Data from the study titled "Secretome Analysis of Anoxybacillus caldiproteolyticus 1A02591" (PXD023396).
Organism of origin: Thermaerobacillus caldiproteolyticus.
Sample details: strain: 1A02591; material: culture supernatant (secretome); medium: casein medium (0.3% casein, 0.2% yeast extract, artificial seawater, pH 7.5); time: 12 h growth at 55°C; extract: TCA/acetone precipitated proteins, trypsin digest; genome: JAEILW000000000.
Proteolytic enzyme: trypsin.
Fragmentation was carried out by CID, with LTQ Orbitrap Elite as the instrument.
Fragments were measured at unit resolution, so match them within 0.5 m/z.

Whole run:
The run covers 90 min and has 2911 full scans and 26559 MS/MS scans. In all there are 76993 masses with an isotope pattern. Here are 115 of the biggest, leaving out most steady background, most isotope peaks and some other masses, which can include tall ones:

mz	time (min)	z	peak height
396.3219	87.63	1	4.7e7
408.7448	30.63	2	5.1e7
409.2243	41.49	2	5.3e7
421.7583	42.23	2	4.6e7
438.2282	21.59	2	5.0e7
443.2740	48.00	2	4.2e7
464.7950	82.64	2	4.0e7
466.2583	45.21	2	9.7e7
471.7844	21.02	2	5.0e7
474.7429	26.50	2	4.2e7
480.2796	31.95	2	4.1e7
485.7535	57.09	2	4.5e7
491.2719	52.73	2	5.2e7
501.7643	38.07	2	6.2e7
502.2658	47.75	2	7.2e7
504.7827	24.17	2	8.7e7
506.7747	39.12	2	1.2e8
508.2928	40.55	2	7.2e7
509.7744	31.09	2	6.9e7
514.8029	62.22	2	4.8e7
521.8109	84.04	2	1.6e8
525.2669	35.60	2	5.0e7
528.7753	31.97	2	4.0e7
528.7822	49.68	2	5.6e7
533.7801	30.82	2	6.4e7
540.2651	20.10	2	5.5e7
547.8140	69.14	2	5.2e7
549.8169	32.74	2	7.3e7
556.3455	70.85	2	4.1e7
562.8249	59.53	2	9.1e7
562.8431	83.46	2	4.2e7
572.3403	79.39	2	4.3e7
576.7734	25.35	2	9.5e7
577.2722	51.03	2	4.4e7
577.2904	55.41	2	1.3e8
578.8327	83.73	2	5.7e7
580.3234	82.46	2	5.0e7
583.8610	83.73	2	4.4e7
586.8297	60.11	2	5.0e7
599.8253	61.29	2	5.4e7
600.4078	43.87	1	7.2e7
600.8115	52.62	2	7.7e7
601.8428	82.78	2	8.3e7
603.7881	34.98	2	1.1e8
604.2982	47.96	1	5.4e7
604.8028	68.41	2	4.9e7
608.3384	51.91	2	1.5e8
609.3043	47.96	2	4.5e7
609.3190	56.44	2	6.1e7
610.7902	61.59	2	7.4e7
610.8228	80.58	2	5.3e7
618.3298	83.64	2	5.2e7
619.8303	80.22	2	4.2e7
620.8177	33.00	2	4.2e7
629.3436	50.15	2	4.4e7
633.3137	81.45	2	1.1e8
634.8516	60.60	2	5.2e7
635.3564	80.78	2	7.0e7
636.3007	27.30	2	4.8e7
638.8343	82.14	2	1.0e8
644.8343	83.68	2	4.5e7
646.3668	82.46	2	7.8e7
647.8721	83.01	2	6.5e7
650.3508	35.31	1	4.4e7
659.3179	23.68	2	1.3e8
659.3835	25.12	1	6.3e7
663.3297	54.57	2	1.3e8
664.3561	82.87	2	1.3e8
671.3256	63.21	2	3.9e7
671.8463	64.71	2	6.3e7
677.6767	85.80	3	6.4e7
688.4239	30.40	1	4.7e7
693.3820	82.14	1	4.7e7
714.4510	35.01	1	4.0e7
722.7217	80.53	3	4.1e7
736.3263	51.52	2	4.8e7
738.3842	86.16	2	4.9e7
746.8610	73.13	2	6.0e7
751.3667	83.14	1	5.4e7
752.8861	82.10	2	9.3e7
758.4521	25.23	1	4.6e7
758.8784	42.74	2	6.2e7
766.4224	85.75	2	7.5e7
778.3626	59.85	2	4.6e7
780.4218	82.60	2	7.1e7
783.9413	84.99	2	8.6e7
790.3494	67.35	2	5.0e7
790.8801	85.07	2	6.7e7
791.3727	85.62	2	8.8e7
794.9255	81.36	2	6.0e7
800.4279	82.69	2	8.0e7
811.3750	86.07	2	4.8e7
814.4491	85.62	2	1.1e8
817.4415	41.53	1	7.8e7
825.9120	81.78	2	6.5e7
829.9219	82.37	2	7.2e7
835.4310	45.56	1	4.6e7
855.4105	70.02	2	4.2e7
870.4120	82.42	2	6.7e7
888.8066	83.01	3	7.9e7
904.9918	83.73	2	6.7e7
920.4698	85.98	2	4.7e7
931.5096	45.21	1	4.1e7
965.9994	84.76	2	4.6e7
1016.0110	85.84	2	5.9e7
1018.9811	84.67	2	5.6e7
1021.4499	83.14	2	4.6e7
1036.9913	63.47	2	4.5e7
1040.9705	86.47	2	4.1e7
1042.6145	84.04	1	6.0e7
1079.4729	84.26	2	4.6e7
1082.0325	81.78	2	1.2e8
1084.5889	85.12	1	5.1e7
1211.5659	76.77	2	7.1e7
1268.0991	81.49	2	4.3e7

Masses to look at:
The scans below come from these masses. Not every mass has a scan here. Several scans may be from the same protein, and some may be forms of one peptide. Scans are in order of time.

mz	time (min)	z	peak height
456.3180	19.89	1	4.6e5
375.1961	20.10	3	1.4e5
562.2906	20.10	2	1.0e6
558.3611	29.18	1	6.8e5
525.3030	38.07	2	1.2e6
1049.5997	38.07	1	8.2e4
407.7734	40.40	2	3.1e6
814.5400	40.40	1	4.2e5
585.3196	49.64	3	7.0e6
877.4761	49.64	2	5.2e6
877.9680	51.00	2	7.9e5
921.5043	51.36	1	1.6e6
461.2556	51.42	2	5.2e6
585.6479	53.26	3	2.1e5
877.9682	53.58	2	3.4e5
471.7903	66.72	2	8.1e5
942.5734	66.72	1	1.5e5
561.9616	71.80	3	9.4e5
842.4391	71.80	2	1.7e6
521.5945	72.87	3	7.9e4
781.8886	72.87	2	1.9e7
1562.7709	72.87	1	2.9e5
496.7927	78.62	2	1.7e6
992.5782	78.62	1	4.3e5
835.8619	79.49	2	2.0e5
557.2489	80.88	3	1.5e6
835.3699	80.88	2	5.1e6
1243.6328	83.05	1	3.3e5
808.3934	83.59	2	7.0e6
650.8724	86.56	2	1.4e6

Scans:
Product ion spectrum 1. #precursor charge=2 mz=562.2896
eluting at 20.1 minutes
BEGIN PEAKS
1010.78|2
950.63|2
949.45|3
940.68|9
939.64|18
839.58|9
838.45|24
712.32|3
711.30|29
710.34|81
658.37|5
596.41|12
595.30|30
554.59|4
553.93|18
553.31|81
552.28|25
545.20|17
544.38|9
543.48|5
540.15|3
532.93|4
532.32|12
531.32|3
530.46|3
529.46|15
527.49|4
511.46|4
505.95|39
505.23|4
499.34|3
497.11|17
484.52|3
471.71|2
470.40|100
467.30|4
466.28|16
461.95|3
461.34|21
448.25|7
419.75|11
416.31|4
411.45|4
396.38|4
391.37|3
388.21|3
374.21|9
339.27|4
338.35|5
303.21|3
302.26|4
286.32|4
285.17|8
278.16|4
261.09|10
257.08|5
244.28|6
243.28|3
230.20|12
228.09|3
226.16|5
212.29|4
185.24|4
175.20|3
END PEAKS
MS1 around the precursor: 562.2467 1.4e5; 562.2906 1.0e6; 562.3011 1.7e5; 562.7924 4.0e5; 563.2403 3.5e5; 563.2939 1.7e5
Possible identities: {"LATKDEQYR": "firm"}
From: Uncharacterized protein (HNR31_000667, A0A7V9Z4S7, Thermaerobacillus caldiproteolyticus)
Explained peaks: 470.40 (y7++), 553.31 (parent-H2O++), 710.34 (y5), 505.95 (y8++), 595.30 (y4), 711.30 (y5 isotope), 838.45 (y6), 461.34 (y7-H2O++), 939.64 (y7), 466.28 (y3), 529.46 (b5), 596.41 (y4 isotope), 419.75 (y6++), 940.68 (y7 isotope), 839.58 (y6 isotope), 448.25 (y3-H2O), 658.37 (b6), 338.35 (y2), 185.24 (b2), 467.30 (y3 isotope), 396.38 (b4-H2O), 175.20 (y1), 530.46 (b5 isotope), 949.45 (b8)

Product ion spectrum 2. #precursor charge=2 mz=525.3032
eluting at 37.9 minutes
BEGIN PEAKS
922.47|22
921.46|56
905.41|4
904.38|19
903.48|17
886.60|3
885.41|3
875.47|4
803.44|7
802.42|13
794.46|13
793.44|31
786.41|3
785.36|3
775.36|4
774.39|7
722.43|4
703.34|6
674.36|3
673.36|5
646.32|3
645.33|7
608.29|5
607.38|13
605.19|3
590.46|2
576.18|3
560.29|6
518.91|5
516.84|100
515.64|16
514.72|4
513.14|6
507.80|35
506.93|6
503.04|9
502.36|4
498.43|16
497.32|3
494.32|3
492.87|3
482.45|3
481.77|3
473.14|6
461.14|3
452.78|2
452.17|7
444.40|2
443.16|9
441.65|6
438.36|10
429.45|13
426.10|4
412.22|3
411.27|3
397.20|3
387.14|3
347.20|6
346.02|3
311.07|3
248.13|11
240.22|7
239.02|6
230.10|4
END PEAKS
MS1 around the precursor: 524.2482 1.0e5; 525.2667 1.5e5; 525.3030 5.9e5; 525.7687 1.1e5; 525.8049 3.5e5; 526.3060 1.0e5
Possible identities: {"KQADFIVTK": "firm"}
From: Uncharacterized protein (HNR31_000667, A0A7V9Z4S7, Thermaerobacillus caldiproteolyticus)
Explained peaks: 921.46 (y8), 793.44 (y7), 922.47 (y8 isotope), 904.38 (y8-NH3), 903.48 (b8), 607.38 (y5), 802.42 (b7), 794.46 (y7 isotope), 248.13 (y2), 443.16 (b4), 803.44 (b7 isotope), 774.39 (a7), 703.34 (b6), 347.20 (y3), 608.29 (y5 isotope), 230.10 (y2-H2O), 722.43 (y6), 875.47 (a8), 905.41 (y8-NH3 isotope), 426.10 (b4-NH3), 885.41 (b8-H2O), 785.36 (b7-NH3), 311.07 (b3-NH3)

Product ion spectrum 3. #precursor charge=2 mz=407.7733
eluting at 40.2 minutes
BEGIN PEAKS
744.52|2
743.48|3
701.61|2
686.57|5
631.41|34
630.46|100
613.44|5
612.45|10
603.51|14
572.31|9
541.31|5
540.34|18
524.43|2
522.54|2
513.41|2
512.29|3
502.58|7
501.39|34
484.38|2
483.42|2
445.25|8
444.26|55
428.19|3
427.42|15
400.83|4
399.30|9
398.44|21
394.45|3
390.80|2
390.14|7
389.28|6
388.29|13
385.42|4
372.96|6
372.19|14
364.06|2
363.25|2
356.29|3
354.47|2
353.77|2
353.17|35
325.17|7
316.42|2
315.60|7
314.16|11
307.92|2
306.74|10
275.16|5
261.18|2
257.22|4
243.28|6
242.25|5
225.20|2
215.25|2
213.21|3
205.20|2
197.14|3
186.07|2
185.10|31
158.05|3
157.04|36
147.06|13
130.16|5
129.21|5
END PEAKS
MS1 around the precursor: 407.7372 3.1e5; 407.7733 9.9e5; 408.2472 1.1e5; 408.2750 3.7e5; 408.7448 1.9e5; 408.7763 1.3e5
Possible identities: {"ALELIKK": "firm"}
From: Uncharacterized protein (HNR31_000667, A0A7V9Z4S7, Thermaerobacillus caldiproteolyticus)
Explained peaks: 630.46 (y5), 157.04 (a2), 501.39 (y4), 631.41 (y5 isotope), 185.10 (b2), 540.34 (b5), 427.42 (b4), 372.19 (y6++), 388.29 (y3), 147.06 (y1), 314.16 (b3), 612.45 (y5-H2O), 306.74 (y5-H2O++), 502.58 (y4 isotope), 541.31 (b5 isotope), 275.16 (y2), 130.16 (y1-NH3), 257.22 (y2-H2O), 743.48 (y6)

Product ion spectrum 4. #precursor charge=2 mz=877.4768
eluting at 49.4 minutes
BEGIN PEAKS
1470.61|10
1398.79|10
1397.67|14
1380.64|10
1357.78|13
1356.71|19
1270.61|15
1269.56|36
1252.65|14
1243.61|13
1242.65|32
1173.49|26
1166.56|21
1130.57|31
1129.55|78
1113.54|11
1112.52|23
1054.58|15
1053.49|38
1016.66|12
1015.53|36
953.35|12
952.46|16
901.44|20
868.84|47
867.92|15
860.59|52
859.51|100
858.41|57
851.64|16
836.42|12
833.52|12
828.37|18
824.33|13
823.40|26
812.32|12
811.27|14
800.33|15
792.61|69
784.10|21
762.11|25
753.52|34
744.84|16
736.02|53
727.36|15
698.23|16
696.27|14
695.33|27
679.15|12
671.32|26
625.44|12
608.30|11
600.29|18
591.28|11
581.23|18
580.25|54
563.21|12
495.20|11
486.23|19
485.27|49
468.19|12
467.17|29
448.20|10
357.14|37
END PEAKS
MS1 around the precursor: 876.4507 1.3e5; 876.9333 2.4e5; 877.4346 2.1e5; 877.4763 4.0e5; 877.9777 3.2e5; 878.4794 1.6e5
Possible identities: {"VALNNLNNTEADKPIK": "firm"}
From: Uncharacterized protein (HNR31_000667, A0A7V9Z4S7, Thermaerobacillus caldiproteolyticus)
Explained peaks: 1129.55 (y10), 792.61 (y14++), 736.02 (y13++), 485.27 (y4), 868.84 (parent-H2O++), 357.14 (y3), 1015.53 (y9), 1269.56 (b12), 1242.65 (y11), 1130.57 (y10 isotope), 671.32 (y6), 1112.52 (y10-NH3), 901.44 (y8), 1356.71 (y12), 486.23 (y4 isotope), 600.29 (y5), 1270.61 (b12 isotope), 800.33 (y7), 1397.67 (b13), 1243.61 (y11 isotope), 1357.78 (y12 isotope), 836.42 (b8-NH3), 625.44 (b6), 1016.66 (y9 isotope), 1113.54 (y10-NH3 isotope), 495.20 (b5-NH3), 608.30 (b6-NH3), 1380.64 (b13-NH3), 1398.79 (b13 isotope), 1470.61 (y13)

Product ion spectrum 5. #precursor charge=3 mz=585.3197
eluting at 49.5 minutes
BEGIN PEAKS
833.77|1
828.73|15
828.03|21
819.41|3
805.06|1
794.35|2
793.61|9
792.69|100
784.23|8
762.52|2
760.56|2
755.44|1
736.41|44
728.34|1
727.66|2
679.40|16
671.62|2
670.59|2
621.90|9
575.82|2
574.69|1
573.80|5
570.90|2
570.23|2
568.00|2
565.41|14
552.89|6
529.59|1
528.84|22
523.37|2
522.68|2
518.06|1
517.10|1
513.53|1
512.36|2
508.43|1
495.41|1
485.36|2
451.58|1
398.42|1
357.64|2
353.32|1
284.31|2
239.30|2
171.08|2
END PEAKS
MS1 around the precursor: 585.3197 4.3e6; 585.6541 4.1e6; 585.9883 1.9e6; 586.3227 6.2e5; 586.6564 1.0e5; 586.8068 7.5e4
Possible identities: {"VALNNLNNTEADKPIK": "firm"}
From: Uncharacterized protein (HNR31_000667, A0A7V9Z4S7, Thermaerobacillus caldiproteolyticus)
Explained peaks: 792.69 (y14++), 528.84 (y14+++), 828.03 (y15++), 565.41 (y10++), 621.90 (y11++), 671.62 (y6)

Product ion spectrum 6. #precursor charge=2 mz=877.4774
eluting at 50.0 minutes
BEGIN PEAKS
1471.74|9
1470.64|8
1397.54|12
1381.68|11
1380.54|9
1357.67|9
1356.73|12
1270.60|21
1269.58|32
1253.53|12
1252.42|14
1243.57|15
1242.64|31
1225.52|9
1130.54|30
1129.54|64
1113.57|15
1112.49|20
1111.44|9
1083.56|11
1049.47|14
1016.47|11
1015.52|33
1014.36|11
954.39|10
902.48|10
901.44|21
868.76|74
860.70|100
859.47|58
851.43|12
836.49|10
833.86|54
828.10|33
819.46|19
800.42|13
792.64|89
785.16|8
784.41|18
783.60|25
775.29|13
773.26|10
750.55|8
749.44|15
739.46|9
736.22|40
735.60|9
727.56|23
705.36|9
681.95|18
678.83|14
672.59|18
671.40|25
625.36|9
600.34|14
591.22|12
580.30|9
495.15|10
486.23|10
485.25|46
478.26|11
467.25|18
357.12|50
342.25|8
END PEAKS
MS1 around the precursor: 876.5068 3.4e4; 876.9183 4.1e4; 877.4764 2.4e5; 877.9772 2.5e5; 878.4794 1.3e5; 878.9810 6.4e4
The same precursor as scan 4. Recurring here: scan 4's y8, y9, y10, y11, y12, y13, y13++ and y14++.
Possible identities: {"VALNNLNNTEADKPIK": "firm"}
From: Uncharacterized protein (HNR31_000667, A0A7V9Z4S7, Thermaerobacillus caldiproteolyticus)
Explained peaks: 792.64 (y14++), 868.76 (parent-H2O++), 1129.54 (y10), 357.12 (y3), 485.25 (y4), 736.22 (y13++), 828.10 (y15++), 1015.52 (y9), 1269.58 (b12), 1242.64 (y11), 1130.54 (y10 isotope), 671.40 (y6), 1270.60 (b12 isotope), 901.44 (y8), 1112.49 (y10-NH3), 467.25 (y4-H2O), 1243.57 (y11 isotope), 1113.57 (y10-NH3 isotope), 600.34 (y5), 678.83 (y12++), 800.42 (y7), 1397.54 (b13), 1356.73 (y12), 1016.47 (y9 isotope), 1083.56 (b10), 486.23 (y4 isotope), 902.48 (y8 isotope), 495.15 (b5-NH3), 954.39 (b9), 739.46 (b7), 625.36 (b6), 1357.67 (y12 isotope), 1471.74 (y13 isotope), 1380.54 (b13-NH3), 1470.64 (y13)

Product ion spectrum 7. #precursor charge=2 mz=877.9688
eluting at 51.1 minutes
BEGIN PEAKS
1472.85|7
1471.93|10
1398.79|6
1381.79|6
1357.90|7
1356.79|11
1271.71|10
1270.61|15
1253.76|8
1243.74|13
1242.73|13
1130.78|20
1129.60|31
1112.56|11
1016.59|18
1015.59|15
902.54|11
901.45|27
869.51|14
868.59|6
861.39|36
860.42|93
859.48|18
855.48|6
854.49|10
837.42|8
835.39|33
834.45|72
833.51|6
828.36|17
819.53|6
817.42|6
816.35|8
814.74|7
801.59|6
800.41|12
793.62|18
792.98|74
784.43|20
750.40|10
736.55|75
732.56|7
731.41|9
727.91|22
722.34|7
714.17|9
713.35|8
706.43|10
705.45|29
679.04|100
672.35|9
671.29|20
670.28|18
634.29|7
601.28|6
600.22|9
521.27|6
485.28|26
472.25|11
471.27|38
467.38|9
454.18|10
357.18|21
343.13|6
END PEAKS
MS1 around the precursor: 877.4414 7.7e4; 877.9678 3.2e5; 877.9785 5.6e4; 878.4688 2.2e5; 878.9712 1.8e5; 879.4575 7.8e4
Relative to scan 6, this peptide measures about 0.98 Da heavier. Recurring here: that scan's y9, y10, y11, y12, y12++, y13++, y14++ and y15++.
Possible identities: {"VALN(deam)NLNNTEADKPIK": "fair", "VALNN(deam)LNNTEADKPIK": "speculative", "VALNNLNN(deam)TEADKPIK": "speculative"}
Positional isomers that this scan does not fully resolve.
From: Uncharacterized protein (HNR31_000667, A0A7V9Z4S7, Thermaerobacillus caldiproteolyticus)
Explained peaks (first sequence): 679.04 (y12++), 736.55 (y13++), 792.98 (y14++), 1129.60 (y10), 901.45 (y8), 485.28 (y4), 357.18 (y3), 1130.78 (y10 isotope), 671.29 (y6), 828.36 (y15++), 1270.61 (b12), 1015.59 (y9), 1242.73 (y11), 1243.74 (y11 isotope), 800.41 (y7), 902.54 (y8 isotope), 1112.56 (y10-NH3), 1356.79 (y12), 1271.71 (b12 isotope), 1471.93 (y13), 854.49 (b8), 672.35 (y6 isotope), 600.22 (y5), 467.38 (y4-H2O), 837.42 (b8-NH3), 722.34 (b7-H2O), 1357.90 (y12 isotope), 1472.85 (y13 isotope), 801.59 (y7 isotope), 1398.79 (b13), 819.53 (y15-H2O++), 855.48 (b8 isotope), 1381.79 (b13-NH3)

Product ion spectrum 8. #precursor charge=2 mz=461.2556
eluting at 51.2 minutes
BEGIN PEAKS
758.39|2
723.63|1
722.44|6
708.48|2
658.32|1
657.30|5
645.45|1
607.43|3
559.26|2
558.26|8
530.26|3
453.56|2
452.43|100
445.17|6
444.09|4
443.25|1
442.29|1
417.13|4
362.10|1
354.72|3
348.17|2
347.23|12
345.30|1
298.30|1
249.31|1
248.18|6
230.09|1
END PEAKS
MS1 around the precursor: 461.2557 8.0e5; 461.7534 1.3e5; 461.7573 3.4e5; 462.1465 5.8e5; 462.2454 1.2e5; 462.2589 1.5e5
Against scan 2, this peptide measures about 128.10 Da lighter. Shared peaks include scan 2's y2, y3, y5 and y6.
Possible identities: {"QADFIVTK": "good"}
From: Uncharacterized protein (HNR31_000667, A0A7V9Z4S7, Thermaerobacillus caldiproteolyticus)
Explained peaks: 452.43 (parent-H2O++), 347.23 (y3), 558.26 (b5-NH3), 248.18 (y2), 445.17 (b4-NH3), 722.44 (y6), 657.30 (b6-NH3), 444.09 (b4-H2O), 607.43 (y5), 559.26 (b5-NH3 isotope), 658.32 (b6-NH3 isotope), 723.63 (y6 isotope)

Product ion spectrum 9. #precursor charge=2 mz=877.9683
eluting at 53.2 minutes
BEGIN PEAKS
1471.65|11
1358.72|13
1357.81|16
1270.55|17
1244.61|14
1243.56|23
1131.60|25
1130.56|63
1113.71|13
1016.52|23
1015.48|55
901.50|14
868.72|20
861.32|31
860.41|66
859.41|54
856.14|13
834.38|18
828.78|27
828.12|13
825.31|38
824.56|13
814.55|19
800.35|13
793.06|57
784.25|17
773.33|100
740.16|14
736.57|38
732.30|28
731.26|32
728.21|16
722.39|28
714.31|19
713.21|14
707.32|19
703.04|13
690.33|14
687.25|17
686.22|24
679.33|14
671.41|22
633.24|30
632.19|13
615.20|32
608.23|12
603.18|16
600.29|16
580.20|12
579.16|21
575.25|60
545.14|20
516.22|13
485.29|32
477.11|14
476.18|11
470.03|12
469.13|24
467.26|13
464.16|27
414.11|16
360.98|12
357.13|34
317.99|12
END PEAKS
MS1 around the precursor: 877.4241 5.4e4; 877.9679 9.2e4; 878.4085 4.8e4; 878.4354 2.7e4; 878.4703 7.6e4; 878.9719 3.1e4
Compared with scan 6, this peptide measures about 0.98 Da heavier. Recurring here: scan 6's y4, y5, y6, y7, y8, y9, y13++ and y14++.
Possible identities: {"VALNNLN(deam)NTEADKPIK": "good", "VALNNLNN(deam)TEADKPIK": "speculative"}
Positional isomers that this scan does not fully resolve.
From: Uncharacterized protein (HNR31_000667, A0A7V9Z4S7, Thermaerobacillus caldiproteolyticus)
Explained peaks (first sequence): 1130.56 (y10), 793.06 (y14++), 1015.48 (y9), 736.57 (y13++), 357.13 (y3), 485.29 (y4), 722.39 (b7-H2O), 1131.60 (y10 isotope), 1016.52 (y9 isotope), 1243.56 (y11), 671.41 (y6), 1270.55 (b12), 600.29 (y5), 679.33 (y12++), 901.50 (y8), 1244.61 (y11 isotope), 800.35 (y7), 467.26 (y4-H2O), 608.23 (b6-NH3), 1471.65 (y13)

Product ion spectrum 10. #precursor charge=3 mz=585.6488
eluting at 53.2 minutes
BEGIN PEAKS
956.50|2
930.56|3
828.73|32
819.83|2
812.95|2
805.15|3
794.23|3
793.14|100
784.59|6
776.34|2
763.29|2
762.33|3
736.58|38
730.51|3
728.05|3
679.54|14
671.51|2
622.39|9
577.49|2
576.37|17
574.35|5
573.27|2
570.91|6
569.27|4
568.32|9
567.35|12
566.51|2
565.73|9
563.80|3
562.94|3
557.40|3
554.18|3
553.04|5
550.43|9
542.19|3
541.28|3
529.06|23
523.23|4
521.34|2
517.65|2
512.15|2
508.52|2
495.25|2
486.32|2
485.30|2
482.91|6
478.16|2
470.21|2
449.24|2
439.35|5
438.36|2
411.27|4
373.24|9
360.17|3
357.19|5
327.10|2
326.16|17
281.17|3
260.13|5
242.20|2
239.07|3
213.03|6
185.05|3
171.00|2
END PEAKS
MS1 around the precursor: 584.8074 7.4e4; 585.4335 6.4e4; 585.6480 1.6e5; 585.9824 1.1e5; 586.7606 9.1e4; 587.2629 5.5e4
The same neutral mass as scan 9, at another charge and at about the same time. The peaks in common include scan 9's y3, y12++, y13++ and y14++.
Possible identities: {"VALNNLN(deam)NTEADKPIK": "tentative", "VALNNLNN(deam)TEADKPIK": "tentative"}
Positional isomers that this scan does not fully resolve.
From: Uncharacterized protein (HNR31_000667, A0A7V9Z4S7, Thermaerobacillus caldiproteolyticus)
Explained peaks (first sequence): 793.14 (y14++), 736.58 (y13++), 828.73 (y15++), 529.06 (y14+++), 679.54 (y12++), 565.73 (y10++), 622.39 (y11++), 357.19 (y3), 260.13 (y2), 805.15 (b15++), 242.20 (y2-H2O)

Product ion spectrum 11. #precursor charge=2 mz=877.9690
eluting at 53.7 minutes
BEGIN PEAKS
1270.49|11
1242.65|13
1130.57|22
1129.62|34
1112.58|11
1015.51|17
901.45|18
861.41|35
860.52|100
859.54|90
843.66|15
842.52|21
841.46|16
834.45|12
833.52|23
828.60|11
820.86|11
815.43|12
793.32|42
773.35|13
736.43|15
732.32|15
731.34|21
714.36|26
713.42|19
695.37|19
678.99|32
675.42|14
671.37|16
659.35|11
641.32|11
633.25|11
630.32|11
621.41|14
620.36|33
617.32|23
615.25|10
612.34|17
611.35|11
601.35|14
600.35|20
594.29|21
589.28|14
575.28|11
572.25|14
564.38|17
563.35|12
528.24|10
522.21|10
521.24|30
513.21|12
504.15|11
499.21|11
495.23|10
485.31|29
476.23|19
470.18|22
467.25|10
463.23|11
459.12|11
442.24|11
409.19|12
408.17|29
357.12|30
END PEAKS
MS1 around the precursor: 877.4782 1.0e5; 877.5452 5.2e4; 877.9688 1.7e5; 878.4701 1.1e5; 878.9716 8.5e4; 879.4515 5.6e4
Same precursor as scan 9 and at about the same time. A modification may sit on another residue here, which would move the fragments between the two sites. Recurring here: that scan's y3, y4, y5, y6, y8, y9, y13++ and y14++.
Possible identities: {"VALNN(deam)LNNTEADKPIK": "tentative", "VALN(deam)NLNNTEADKPIK": "tentative"}
Positional isomers that this scan does not fully resolve.
From: Uncharacterized protein (HNR31_000667, A0A7V9Z4S7, Thermaerobacillus caldiproteolyticus)
Explained peaks (first sequence): 793.32 (y14++), 1129.62 (y10), 357.12 (y3), 485.31 (y4), 1130.57 (y10 isotope), 600.35 (y5), 901.45 (y8), 1015.51 (y9), 671.37 (y6), 736.43 (y13++), 1242.65 (y11), 513.21 (b5), 1270.49 (b12), 828.60 (y15++), 1112.58 (y10-NH3), 495.23 (b5-H2O)

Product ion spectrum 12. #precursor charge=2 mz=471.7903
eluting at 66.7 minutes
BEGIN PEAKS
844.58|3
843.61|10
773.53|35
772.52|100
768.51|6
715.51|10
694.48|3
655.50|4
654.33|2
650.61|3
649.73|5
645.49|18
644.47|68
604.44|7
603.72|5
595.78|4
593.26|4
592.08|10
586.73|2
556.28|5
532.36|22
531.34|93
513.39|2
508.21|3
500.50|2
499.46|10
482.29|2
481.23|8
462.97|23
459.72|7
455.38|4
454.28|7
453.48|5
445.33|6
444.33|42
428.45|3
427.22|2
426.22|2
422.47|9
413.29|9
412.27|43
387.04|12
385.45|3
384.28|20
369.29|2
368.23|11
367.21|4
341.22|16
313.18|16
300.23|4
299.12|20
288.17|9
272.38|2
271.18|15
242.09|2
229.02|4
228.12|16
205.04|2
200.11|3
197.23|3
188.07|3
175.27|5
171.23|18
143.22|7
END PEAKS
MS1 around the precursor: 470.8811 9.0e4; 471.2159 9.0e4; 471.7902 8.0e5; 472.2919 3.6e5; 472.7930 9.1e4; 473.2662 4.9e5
Possible identities: {"VAGALSGVLR": "firm"}
From: Uncharacterized protein (HNR31_000667, A0A7V9Z4S7, Thermaerobacillus caldiproteolyticus)
Explained peaks: 772.52 (y8), 531.34 (y5), 644.47 (y6), 412.27 (b5), 444.33 (y4), 773.53 (y8 isotope), 462.97 (parent-H2O++), 532.36 (y5 isotope), 299.12 (b4), 384.28 (a5), 171.23 (b2), 645.49 (y6 isotope), 228.12 (b3), 271.18 (a4 or y2-NH3), 387.04 (y8++), 843.61 (y9), 715.51 (y7), 499.46 (b6), 413.29 (b5 isotope), 288.17 (y2), 422.47 (y9++), 481.23 (b6-H2O), 143.22 (a2), 445.33 (y4 isotope), 768.51 (b9), 175.27 (y1), 556.28 (b7), 655.50 (b8), 844.58 (y9 isotope), 200.11 (a3), 482.29 (b6-H2O isotope), 500.50 (b6 isotope), 513.39 (y5-H2O)

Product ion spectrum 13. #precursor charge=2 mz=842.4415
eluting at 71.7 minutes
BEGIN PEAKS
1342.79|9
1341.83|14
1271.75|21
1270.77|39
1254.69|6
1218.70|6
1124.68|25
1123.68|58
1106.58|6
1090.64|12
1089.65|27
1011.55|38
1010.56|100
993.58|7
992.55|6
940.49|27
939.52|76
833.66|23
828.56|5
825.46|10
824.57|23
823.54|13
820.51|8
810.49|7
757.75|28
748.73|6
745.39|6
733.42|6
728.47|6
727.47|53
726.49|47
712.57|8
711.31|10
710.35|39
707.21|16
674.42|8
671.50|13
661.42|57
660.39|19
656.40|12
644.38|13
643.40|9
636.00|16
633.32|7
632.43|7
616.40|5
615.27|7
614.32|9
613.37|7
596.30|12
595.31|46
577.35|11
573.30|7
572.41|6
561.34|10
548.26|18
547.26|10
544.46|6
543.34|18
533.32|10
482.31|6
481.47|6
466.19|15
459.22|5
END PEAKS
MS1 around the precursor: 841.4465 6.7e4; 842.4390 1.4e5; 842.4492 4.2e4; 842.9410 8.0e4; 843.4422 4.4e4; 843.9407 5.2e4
Against scan 1, this peptide measures about 560.30 Da heavier. Recurring here: scan 1's y3, y4, y5 and y7. Moved by the same mass: that scan's b2 to 745.39 (b8 here), b5 to 1089.65 (b11 here), b6 to 1218.70 (b12 here).
Possible identities: {"GLTAAFLATKDEQYR": "firm"}
From: Uncharacterized protein (HNR31_000667, A0A7V9Z4S7, Thermaerobacillus caldiproteolyticus)
Explained peaks: 1010.56 (y8), 939.52 (y7), 1123.68 (y9), 727.47 (b8-H2O), 595.31 (y4), 710.35 (y5), 1270.77 (y10), 1011.55 (y8 isotope), 940.49 (y7 isotope), 1089.65 (b11), 1124.68 (y9 isotope), 833.66 (parent-H2O++), 1271.75 (y10 isotope), 543.34 (b6-H2O), 707.21 (y12++), 636.00 (y10++), 466.19 (y3), 1341.83 (y11), 671.50 (y11++), 1090.64 (b11 isotope), 656.40 (b7-H2O), 596.30 (y4 isotope), 577.35 (y4-H2O), 711.31 (y5 isotope), 561.34 (b6), 533.32 (a6), 1342.79 (y11 isotope), 674.42 (b7), 820.51 (y6-H2O), 993.58 (y8-NH3), 745.39 (b8), 1106.58 (y9-NH3), 1218.70 (b12), 544.46 (b6-H2O isotope), 992.55 (y8-H2O), 828.56 (b9-H2O)

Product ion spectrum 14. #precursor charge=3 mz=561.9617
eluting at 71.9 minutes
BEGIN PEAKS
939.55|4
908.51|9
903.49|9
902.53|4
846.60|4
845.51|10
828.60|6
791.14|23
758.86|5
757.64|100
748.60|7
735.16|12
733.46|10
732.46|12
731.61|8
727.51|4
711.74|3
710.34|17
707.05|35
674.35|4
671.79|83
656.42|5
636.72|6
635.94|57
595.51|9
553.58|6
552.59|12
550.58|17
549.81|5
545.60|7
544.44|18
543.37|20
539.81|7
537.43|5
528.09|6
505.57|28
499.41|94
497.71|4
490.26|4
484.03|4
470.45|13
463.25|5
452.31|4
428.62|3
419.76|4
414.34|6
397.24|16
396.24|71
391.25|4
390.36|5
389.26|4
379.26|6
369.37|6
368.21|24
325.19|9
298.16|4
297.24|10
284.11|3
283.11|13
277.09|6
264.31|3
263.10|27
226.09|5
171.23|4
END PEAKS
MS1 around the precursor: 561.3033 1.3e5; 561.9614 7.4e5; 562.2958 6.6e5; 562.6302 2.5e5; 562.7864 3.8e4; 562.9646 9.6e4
Same neutral mass as scan 13, in a different charge state and at about the same time. Shared peaks include that scan's b7, y4, y5, y7, y10++, y11++ and y12++.
Possible identities: {"GLTAAFLATKDEQYR": "firm"}
From: Uncharacterized protein (HNR31_000667, A0A7V9Z4S7, Thermaerobacillus caldiproteolyticus)
Explained peaks: 757.64 (y13++), 671.79 (y11++), 396.24 (b5-H2O), 635.94 (y10++), 707.05 (y12++), 505.57 (y13+++ or y8++), 543.37 (b6-H2O or y14+++), 710.34 (y5), 397.24 (b5-H2O isotope), 470.45 (y7++), 595.51 (y4), 325.19 (b4-H2O), 414.34 (b5), 656.42 (b7-H2O), 674.35 (b7), 939.55 (y7), 171.23 (b2)

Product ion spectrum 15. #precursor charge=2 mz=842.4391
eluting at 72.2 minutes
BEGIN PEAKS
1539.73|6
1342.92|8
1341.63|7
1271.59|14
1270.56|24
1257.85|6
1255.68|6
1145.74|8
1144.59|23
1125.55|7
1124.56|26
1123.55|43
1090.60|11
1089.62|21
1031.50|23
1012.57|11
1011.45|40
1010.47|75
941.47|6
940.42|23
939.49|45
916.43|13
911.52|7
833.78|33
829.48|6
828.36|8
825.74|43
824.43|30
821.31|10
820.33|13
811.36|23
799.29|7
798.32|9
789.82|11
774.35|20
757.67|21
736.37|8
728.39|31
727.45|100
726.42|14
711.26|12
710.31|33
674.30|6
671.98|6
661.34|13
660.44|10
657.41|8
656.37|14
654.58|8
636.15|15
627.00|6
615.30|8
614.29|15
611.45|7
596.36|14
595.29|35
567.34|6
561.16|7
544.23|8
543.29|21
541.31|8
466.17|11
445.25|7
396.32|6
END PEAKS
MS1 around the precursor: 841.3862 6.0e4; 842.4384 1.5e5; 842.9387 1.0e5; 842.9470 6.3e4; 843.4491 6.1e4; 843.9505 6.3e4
The same neutral mass as scan 14, in a different charge state and at about the same time. Recurring here: that scan's b7, y4, y5, y7, y10++ and y13++.
Possible identities: {"GLTAAFLATKDEQYR": "firm"}
From: Uncharacterized protein (HNR31_000667, A0A7V9Z4S7, Thermaerobacillus caldiproteolyticus)
Explained peaks: 727.45 (b8-H2O), 1010.47 (y8), 939.49 (y7), 1123.55 (y9), 1011.45 (y8 isotope), 595.29 (y4), 833.78 (parent-H2O++), 710.31 (y5), 728.39 (b8-H2O isotope), 1124.56 (y9 isotope), 1270.56 (y10), 940.42 (y7 isotope), 543.29 (b6-H2O), 757.67 (y13++), 1089.62 (b11), 636.15 (y10++), 656.37 (b7-H2O), 1271.59 (y10 isotope), 596.36 (y4 isotope), 820.33 (y6-H2O), 711.26 (y5 isotope), 466.17 (y3), 1090.60 (b11 isotope), 828.36 (b9-H2O), 1341.63 (y11), 561.16 (b6), 674.30 (b7), 396.32 (b5-H2O), 627.00 (y10-H2O++)

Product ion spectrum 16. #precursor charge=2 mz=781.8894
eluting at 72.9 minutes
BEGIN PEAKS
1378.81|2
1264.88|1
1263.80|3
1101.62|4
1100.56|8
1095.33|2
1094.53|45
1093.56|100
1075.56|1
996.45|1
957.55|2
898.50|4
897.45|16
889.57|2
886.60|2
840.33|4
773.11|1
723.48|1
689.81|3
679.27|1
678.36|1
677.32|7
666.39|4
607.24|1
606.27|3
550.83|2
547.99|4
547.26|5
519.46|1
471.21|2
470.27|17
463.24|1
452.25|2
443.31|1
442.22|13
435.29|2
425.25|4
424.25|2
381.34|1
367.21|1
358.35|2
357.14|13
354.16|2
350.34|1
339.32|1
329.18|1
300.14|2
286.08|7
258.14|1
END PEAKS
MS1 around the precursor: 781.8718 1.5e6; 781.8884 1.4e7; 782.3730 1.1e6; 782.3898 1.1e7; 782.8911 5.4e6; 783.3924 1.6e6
Possible identities: {"AIDGLPVGYASGEDAK": "firm"}
From: Uncharacterized protein (HNR31_000667, A0A7V9Z4S7, Thermaerobacillus caldiproteolyticus)
Explained peaks: 1093.56 (y11), 1094.53 (y11 isotope), 470.27 (b5), 897.45 (y9), 357.14 (b4), 442.22 (a5), 677.32 (y7), 547.26 (y11++), 840.33 (y8), 666.39 (b7), 1101.62 (b12), 898.50 (y9 isotope), 606.27 (y6), 1263.80 (y13), 689.81 (y14++), 957.55 (b10), 886.60 (b9), 300.14 (b3), 1378.81 (y14), 471.21 (b5 isotope), 452.25 (b5-H2O), 678.36 (y7 isotope), 1264.88 (y13 isotope), 607.24 (y6 isotope), 723.48 (b8), 1075.56 (y11-H2O)

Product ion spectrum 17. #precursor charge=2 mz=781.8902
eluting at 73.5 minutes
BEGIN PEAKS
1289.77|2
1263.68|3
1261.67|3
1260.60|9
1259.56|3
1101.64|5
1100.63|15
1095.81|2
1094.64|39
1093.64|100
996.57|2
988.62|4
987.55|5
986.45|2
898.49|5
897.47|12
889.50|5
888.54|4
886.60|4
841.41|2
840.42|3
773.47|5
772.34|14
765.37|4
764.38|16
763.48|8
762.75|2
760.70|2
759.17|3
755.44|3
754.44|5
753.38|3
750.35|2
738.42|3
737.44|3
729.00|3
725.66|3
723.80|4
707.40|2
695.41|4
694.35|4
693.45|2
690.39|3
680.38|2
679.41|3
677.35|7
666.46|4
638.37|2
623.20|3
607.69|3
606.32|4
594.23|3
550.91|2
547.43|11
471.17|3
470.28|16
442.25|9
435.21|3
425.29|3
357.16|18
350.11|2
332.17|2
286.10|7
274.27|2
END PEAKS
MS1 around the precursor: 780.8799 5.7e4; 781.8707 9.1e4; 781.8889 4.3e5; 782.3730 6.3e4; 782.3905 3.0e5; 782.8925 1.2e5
Same precursor as scan 16. Shared peaks include that scan's b12, y6, y7, y8, y9, y11, y11++ and y13.
Possible identities: {"AIDGLPVGYASGEDAK": "firm"}
From: Uncharacterized protein (HNR31_000667, A0A7V9Z4S7, Thermaerobacillus caldiproteolyticus)
Explained peaks: 1093.64 (y11), 1094.64 (y11 isotope), 357.16 (b4), 470.28 (b5), 897.47 (y9), 547.43 (y11++), 442.25 (a5), 677.35 (y7), 1101.64 (b12), 898.49 (y9 isotope), 666.46 (b7), 606.32 (y6), 886.60 (b9), 471.17 (b5 isotope), 1263.68 (y13), 840.42 (y8), 638.37 (a7), 996.57 (y10), 841.41 (y8 isotope)

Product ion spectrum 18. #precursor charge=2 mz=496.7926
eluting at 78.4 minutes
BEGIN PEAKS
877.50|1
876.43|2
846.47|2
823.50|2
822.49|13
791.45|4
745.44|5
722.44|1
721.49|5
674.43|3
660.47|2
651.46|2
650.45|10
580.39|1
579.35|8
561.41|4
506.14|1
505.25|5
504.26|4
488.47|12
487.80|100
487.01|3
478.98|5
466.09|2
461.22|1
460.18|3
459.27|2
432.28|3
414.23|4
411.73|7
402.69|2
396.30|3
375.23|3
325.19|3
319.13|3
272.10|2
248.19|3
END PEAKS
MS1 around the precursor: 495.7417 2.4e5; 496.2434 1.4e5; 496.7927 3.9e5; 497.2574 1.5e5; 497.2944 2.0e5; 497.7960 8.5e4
Relative to scan 14, this peptide measures about 691.29 Da lighter. Shared peaks include scan 14's b7. Moved by the same mass, divided by the ion's charge: scan 14's y7 to 248.19 (y2 here), y13++ to 411.73 (y8++ here).
Possible identities: {"GLTAAFLATK": "firm"}
From: Uncharacterized protein (HNR31_000667, A0A7V9Z4S7, Thermaerobacillus caldiproteolyticus)
Explained peaks: 487.80 (parent-H2O++), 822.49 (y8), 650.45 (y6), 579.35 (y5), 411.73 (y8++), 745.44 (b8), 721.49 (y7), 325.19 (b4-H2O), 674.43 (b7), 319.13 (y3), 396.30 (b5-H2O), 432.28 (y4), 248.19 (y2), 846.47 (b9), 823.50 (y8 isotope), 651.46 (y6 isotope), 580.39 (y5 isotope), 722.44 (y7 isotope)

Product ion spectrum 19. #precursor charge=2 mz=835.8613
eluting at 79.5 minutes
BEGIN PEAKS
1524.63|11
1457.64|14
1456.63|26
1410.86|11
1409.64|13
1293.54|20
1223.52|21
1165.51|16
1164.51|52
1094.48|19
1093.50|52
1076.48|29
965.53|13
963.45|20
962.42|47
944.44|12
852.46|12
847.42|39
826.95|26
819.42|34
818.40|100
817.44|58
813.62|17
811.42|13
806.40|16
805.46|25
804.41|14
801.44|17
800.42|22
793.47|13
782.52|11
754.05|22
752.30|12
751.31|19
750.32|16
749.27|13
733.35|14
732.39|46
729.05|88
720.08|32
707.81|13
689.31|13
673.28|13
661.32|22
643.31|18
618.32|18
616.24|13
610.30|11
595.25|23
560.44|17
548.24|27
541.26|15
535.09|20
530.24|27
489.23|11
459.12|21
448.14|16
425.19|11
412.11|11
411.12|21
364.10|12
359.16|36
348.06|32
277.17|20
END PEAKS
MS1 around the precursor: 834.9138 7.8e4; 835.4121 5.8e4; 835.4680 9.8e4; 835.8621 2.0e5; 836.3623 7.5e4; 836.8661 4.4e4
Possible identities: {"TIYEAMDN(deam)HFWDK": "firm"}
From: Uncharacterized protein (HNR31_000667, A0A7V9Z4S7, Thermaerobacillus caldiproteolyticus)
Explained peaks: 729.05 (y11++), 1164.51 (y9), 1093.50 (y8), 962.42 (y7), 732.39 (y5), 847.42 (y6), 1076.48 (b9), 826.95 (parent-H2O++), 1456.63 (y11), 595.25 (y4), 1223.52 (b10), 963.45 (y7 isotope), 1293.54 (y10), 1094.48 (y8 isotope), 1165.51 (y9 isotope), 448.14 (y3), 733.35 (y5 isotope), 1457.64 (y11 isotope), 1409.64 (b11), 944.44 (y7-H2O), 1524.63 (b12), 489.23 (b4-H2O)

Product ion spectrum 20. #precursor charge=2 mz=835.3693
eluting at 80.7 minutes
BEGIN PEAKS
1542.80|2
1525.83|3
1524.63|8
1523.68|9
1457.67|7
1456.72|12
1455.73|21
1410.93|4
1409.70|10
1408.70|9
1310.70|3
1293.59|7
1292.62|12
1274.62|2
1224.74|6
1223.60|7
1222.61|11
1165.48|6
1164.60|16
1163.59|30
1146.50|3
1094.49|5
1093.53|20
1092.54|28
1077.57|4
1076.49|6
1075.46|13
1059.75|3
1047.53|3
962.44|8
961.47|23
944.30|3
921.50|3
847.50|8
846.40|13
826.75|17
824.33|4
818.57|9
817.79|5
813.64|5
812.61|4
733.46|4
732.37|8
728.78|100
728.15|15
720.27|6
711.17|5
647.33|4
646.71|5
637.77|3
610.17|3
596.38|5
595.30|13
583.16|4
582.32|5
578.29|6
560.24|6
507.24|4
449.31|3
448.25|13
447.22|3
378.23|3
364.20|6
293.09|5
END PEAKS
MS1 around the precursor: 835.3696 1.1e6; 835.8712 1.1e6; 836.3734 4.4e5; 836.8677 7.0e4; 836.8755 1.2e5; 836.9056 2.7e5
Against scan 19, the neutral mass is about 0.98 Da lighter. The peaks in common include scan 19's y3, y4, y5 and y11++.
Possible identities: {"TIYEAMDNHFWDK": "firm"}
From: Uncharacterized protein (HNR31_000667, A0A7V9Z4S7, Thermaerobacillus caldiproteolyticus)
Explained peaks: 728.78 (y11++), 1163.59 (y9), 1092.54 (y8), 961.47 (y7), 1455.73 (y11), 1093.53 (y8 isotope), 826.75 (parent-H2O++), 1164.60 (y9 isotope), 595.30 (y4), 1075.46 (b9), 846.40 (y6), 448.25 (y3), 1292.62 (y10), 1456.72 (y11 isotope), 1222.61 (b10), 1408.70 (b11), 1523.68 (b12), 962.44 (y7 isotope), 732.37 (y5), 1524.63 (b12 isotope), 847.50 (y6 isotope), 1293.59 (y10 isotope), 1223.60 (b10 isotope), 560.24 (b5-H2O), 1076.49 (b9 isotope), 596.38 (y4 isotope), 582.32 (y9++), 733.46 (y5 isotope), 824.33 (b7), 507.24 (b4), 1146.50 (y9-NH3), 378.23 (b3), 921.50 (b8-NH3), 449.31 (y3 isotope), 1047.53 (a9), 1274.62 (y10-H2O)

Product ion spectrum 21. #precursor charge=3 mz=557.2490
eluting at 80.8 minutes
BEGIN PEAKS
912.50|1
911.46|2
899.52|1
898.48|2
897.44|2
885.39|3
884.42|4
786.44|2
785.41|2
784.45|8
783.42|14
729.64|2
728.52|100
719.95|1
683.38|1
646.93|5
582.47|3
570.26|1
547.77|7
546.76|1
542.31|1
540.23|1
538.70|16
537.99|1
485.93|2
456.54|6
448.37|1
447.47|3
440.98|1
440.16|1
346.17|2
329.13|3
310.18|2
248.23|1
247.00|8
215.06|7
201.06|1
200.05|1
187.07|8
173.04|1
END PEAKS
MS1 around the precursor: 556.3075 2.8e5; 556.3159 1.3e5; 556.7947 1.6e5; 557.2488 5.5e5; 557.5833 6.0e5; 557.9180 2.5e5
Possible identities: {"TIYEAMDNHFWDK": "firm"}
From: Uncharacterized protein (HNR31_000667, A0A7V9Z4S7, Thermaerobacillus caldiproteolyticus)
Explained peaks: 728.52 (y11++), 538.70 (b9++), 187.07 (a2), 215.06 (b2), 646.93 (y10++), 582.47 (y9++), 485.93 (y11+++)

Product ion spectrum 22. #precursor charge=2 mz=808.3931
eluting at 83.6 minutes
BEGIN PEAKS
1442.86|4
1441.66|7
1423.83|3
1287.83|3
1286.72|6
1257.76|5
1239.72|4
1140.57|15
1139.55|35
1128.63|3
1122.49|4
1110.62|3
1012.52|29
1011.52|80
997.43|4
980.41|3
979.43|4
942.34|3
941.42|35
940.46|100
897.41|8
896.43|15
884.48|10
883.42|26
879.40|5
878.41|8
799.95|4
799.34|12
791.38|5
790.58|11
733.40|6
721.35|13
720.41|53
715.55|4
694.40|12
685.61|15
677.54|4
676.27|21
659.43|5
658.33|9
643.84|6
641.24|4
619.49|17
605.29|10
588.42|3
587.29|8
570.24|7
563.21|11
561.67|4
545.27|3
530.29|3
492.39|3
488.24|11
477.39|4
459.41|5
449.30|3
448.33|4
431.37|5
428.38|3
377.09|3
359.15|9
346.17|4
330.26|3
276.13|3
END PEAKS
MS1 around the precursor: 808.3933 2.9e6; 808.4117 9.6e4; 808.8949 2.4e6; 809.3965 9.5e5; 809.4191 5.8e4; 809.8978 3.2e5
Possible identities: {"IDTFQAGYTMEALR": "firm"}
From: Uncharacterized protein (HNR31_000667, A0A7V9Z4S7, Thermaerobacillus caldiproteolyticus)
Explained peaks: 940.46 (y8), 1011.52 (y9), 720.41 (y6), 941.42 (y8 isotope), 1139.55 (y10), 1012.52 (y9 isotope), 883.42 (y7), 676.27 (b6), 619.49 (y5), 896.43 (b8), 685.61 (y12-H2O++), 1140.57 (y10 isotope), 721.35 (y6 isotope), 694.40 (y12++), 799.34 (parent-H2O++), 488.24 (y4), 605.29 (b5), 884.48 (y7 isotope), 658.33 (b6-H2O), 359.15 (y3), 897.41 (b8 isotope), 587.29 (b5-H2O), 878.41 (b8-H2O), 570.24 (y10++), 1441.66 (b13), 1286.72 (y11), 733.40 (b7), 643.84 (y11++), 997.43 (b9), 1122.49 (y10-NH3), 1442.86 (b13 isotope), 477.39 (b4), 979.43 (b9-H2O), 330.26 (b3), 1287.83 (y11 isotope), 1128.63 (b10), 1110.62 (b10-H2O)

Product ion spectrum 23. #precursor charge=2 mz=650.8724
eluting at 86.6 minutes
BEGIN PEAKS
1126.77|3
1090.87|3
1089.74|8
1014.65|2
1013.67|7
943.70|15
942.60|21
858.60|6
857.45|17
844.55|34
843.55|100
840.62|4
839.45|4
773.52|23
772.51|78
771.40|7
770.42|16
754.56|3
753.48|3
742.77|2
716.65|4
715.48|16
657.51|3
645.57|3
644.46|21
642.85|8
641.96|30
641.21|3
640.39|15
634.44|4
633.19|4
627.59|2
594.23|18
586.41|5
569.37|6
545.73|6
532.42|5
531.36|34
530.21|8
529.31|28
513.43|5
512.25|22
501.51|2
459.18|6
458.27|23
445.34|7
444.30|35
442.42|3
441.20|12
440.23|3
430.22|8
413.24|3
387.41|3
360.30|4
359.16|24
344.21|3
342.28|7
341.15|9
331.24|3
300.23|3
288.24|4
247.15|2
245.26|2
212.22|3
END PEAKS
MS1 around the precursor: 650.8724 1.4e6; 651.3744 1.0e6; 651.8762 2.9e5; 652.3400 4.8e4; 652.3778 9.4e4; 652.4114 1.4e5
Compared with scan 12, this peptide measures about 358.16 Da heavier. The peaks in common include that scan's y2, y4, y5, y6, y7, y8 and y9. Moved by the same mass: that scan's b2 to 529.31 (b5 here), b3 to 586.41 (b6 here), b4 to 657.51 (b7 here), b5 to 770.42 (b8 here), b6 to 857.45 (b9 here).
Possible identities: {"NPFVAGALSGVLR": "firm"}
From: Uncharacterized protein (HNR31_000667, A0A7V9Z4S7, Thermaerobacillus caldiproteolyticus)
Explained peaks: 843.55 (y9), 772.51 (y8), 444.30 (y4), 844.55 (y9 isotope), 531.36 (y5), 641.96 (parent-H2O++), 529.31 (b5), 359.16 (b3), 458.27 (b4), 773.52 (y8 isotope), 512.25 (b5-NH3), 942.60 (y10), 644.46 (y6), 594.23 (y12++), 857.45 (b9), 715.48 (y7), 770.42 (b8), 640.39 (b7-NH3), 943.70 (y10 isotope), 441.20 (b4-NH3), 341.15 (b3-H2O), 1089.74 (y11), 430.22 (a4), 530.21 (b5 isotope), 445.34 (y4 isotope), 771.40 (b8 isotope), 1013.67 (b11), 569.37 (b6-NH3), 459.18 (b4 isotope), 858.60 (b9 isotope), 532.42 (y5 isotope), 586.41 (b6), 360.30 (b3 isotope), 288.24 (y2), 716.65 (y7 isotope), 839.45 (b9-H2O), 645.57 (y6 isotope), 1126.77 (b12), 753.48 (b8-NH3), 331.24 (a3), 641.21 (b7-NH3 isotope), 212.22 (b2), 440.23 (b4-H2O), 1090.87 (y11 isotope), 387.41 (y3), 657.51 (b7), 1014.65 (b11 isotope)

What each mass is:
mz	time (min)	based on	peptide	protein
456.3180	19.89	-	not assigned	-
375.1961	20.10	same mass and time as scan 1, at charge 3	LATKDEQYR	Uncharacterized protein (A0A7V9Z4S7)
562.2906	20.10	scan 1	LATKDEQYR	Uncharacterized protein (A0A7V9Z4S7)
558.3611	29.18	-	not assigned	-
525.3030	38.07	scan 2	KQADFIVTK	Uncharacterized protein (A0A7V9Z4S7)
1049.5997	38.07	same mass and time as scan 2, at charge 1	KQADFIVTK	Uncharacterized protein (A0A7V9Z4S7)
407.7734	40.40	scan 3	ALELIKK	Uncharacterized protein (A0A7V9Z4S7)
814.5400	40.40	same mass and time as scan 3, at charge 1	ALELIKK	Uncharacterized protein (A0A7V9Z4S7)
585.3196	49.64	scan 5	VALNNLNNTEADKPIK	Uncharacterized protein (A0A7V9Z4S7)
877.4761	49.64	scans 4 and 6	VALNNLNNTEADKPIK	Uncharacterized protein (A0A7V9Z4S7)
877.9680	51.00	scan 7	VALN(deam)NLNNTEADKPIK (site uncertain)	Uncharacterized protein (A0A7V9Z4S7)
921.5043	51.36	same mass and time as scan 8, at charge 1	QADFIVTK	Uncharacterized protein (A0A7V9Z4S7)
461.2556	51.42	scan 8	QADFIVTK	Uncharacterized protein (A0A7V9Z4S7)
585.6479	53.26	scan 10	VALNNLN(deam)NTEADKPIK (site uncertain)	Uncharacterized protein (A0A7V9Z4S7)
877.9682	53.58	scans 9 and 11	VALNNLN(deam)NTEADKPIK (site uncertain)	Uncharacterized protein (A0A7V9Z4S7)
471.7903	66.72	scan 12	VAGALSGVLR	Uncharacterized protein (A0A7V9Z4S7)
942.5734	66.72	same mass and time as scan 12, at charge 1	VAGALSGVLR	Uncharacterized protein (A0A7V9Z4S7)
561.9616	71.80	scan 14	GLTAAFLATKDEQYR	Uncharacterized protein (A0A7V9Z4S7)
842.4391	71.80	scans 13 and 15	GLTAAFLATKDEQYR	Uncharacterized protein (A0A7V9Z4S7)
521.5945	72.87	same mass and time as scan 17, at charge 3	AIDGLPVGYASGEDAK	Uncharacterized protein (A0A7V9Z4S7)
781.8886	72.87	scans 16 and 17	AIDGLPVGYASGEDAK	Uncharacterized protein (A0A7V9Z4S7)
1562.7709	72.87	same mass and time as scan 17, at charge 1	AIDGLPVGYASGEDAK	Uncharacterized protein (A0A7V9Z4S7)
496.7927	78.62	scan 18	GLTAAFLATK	Uncharacterized protein (A0A7V9Z4S7)
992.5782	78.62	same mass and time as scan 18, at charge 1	GLTAAFLATK	Uncharacterized protein (A0A7V9Z4S7)
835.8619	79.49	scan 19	TIYEAMDN(deam)HFWDK	Uncharacterized protein (A0A7V9Z4S7)
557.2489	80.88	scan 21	TIYEAMDNHFWDK	Uncharacterized protein (A0A7V9Z4S7)
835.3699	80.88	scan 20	TIYEAMDNHFWDK	Uncharacterized protein (A0A7V9Z4S7)
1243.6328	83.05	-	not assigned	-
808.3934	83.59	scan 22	IDTFQAGYTMEALR	Uncharacterized protein (A0A7V9Z4S7)
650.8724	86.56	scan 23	NPFVAGALSGVLR	Uncharacterized protein (A0A7V9Z4S7)

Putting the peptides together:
- Scans 1, 2, 3, 4, 5, 6, 7, 8, 9, 10, 11, 12, 13, 14, 15, 16, 17, 18, 19, 20, 21, 22 and 23: 12 peptides of Uncharacterized protein (HNR31_000667, A0A7V9Z4S7, Thermaerobacillus caldiproteolyticus). These scans cover residues 449-462, 467-482, 492-506, 540-554, 559-571 and 586-614 of its 693 residues.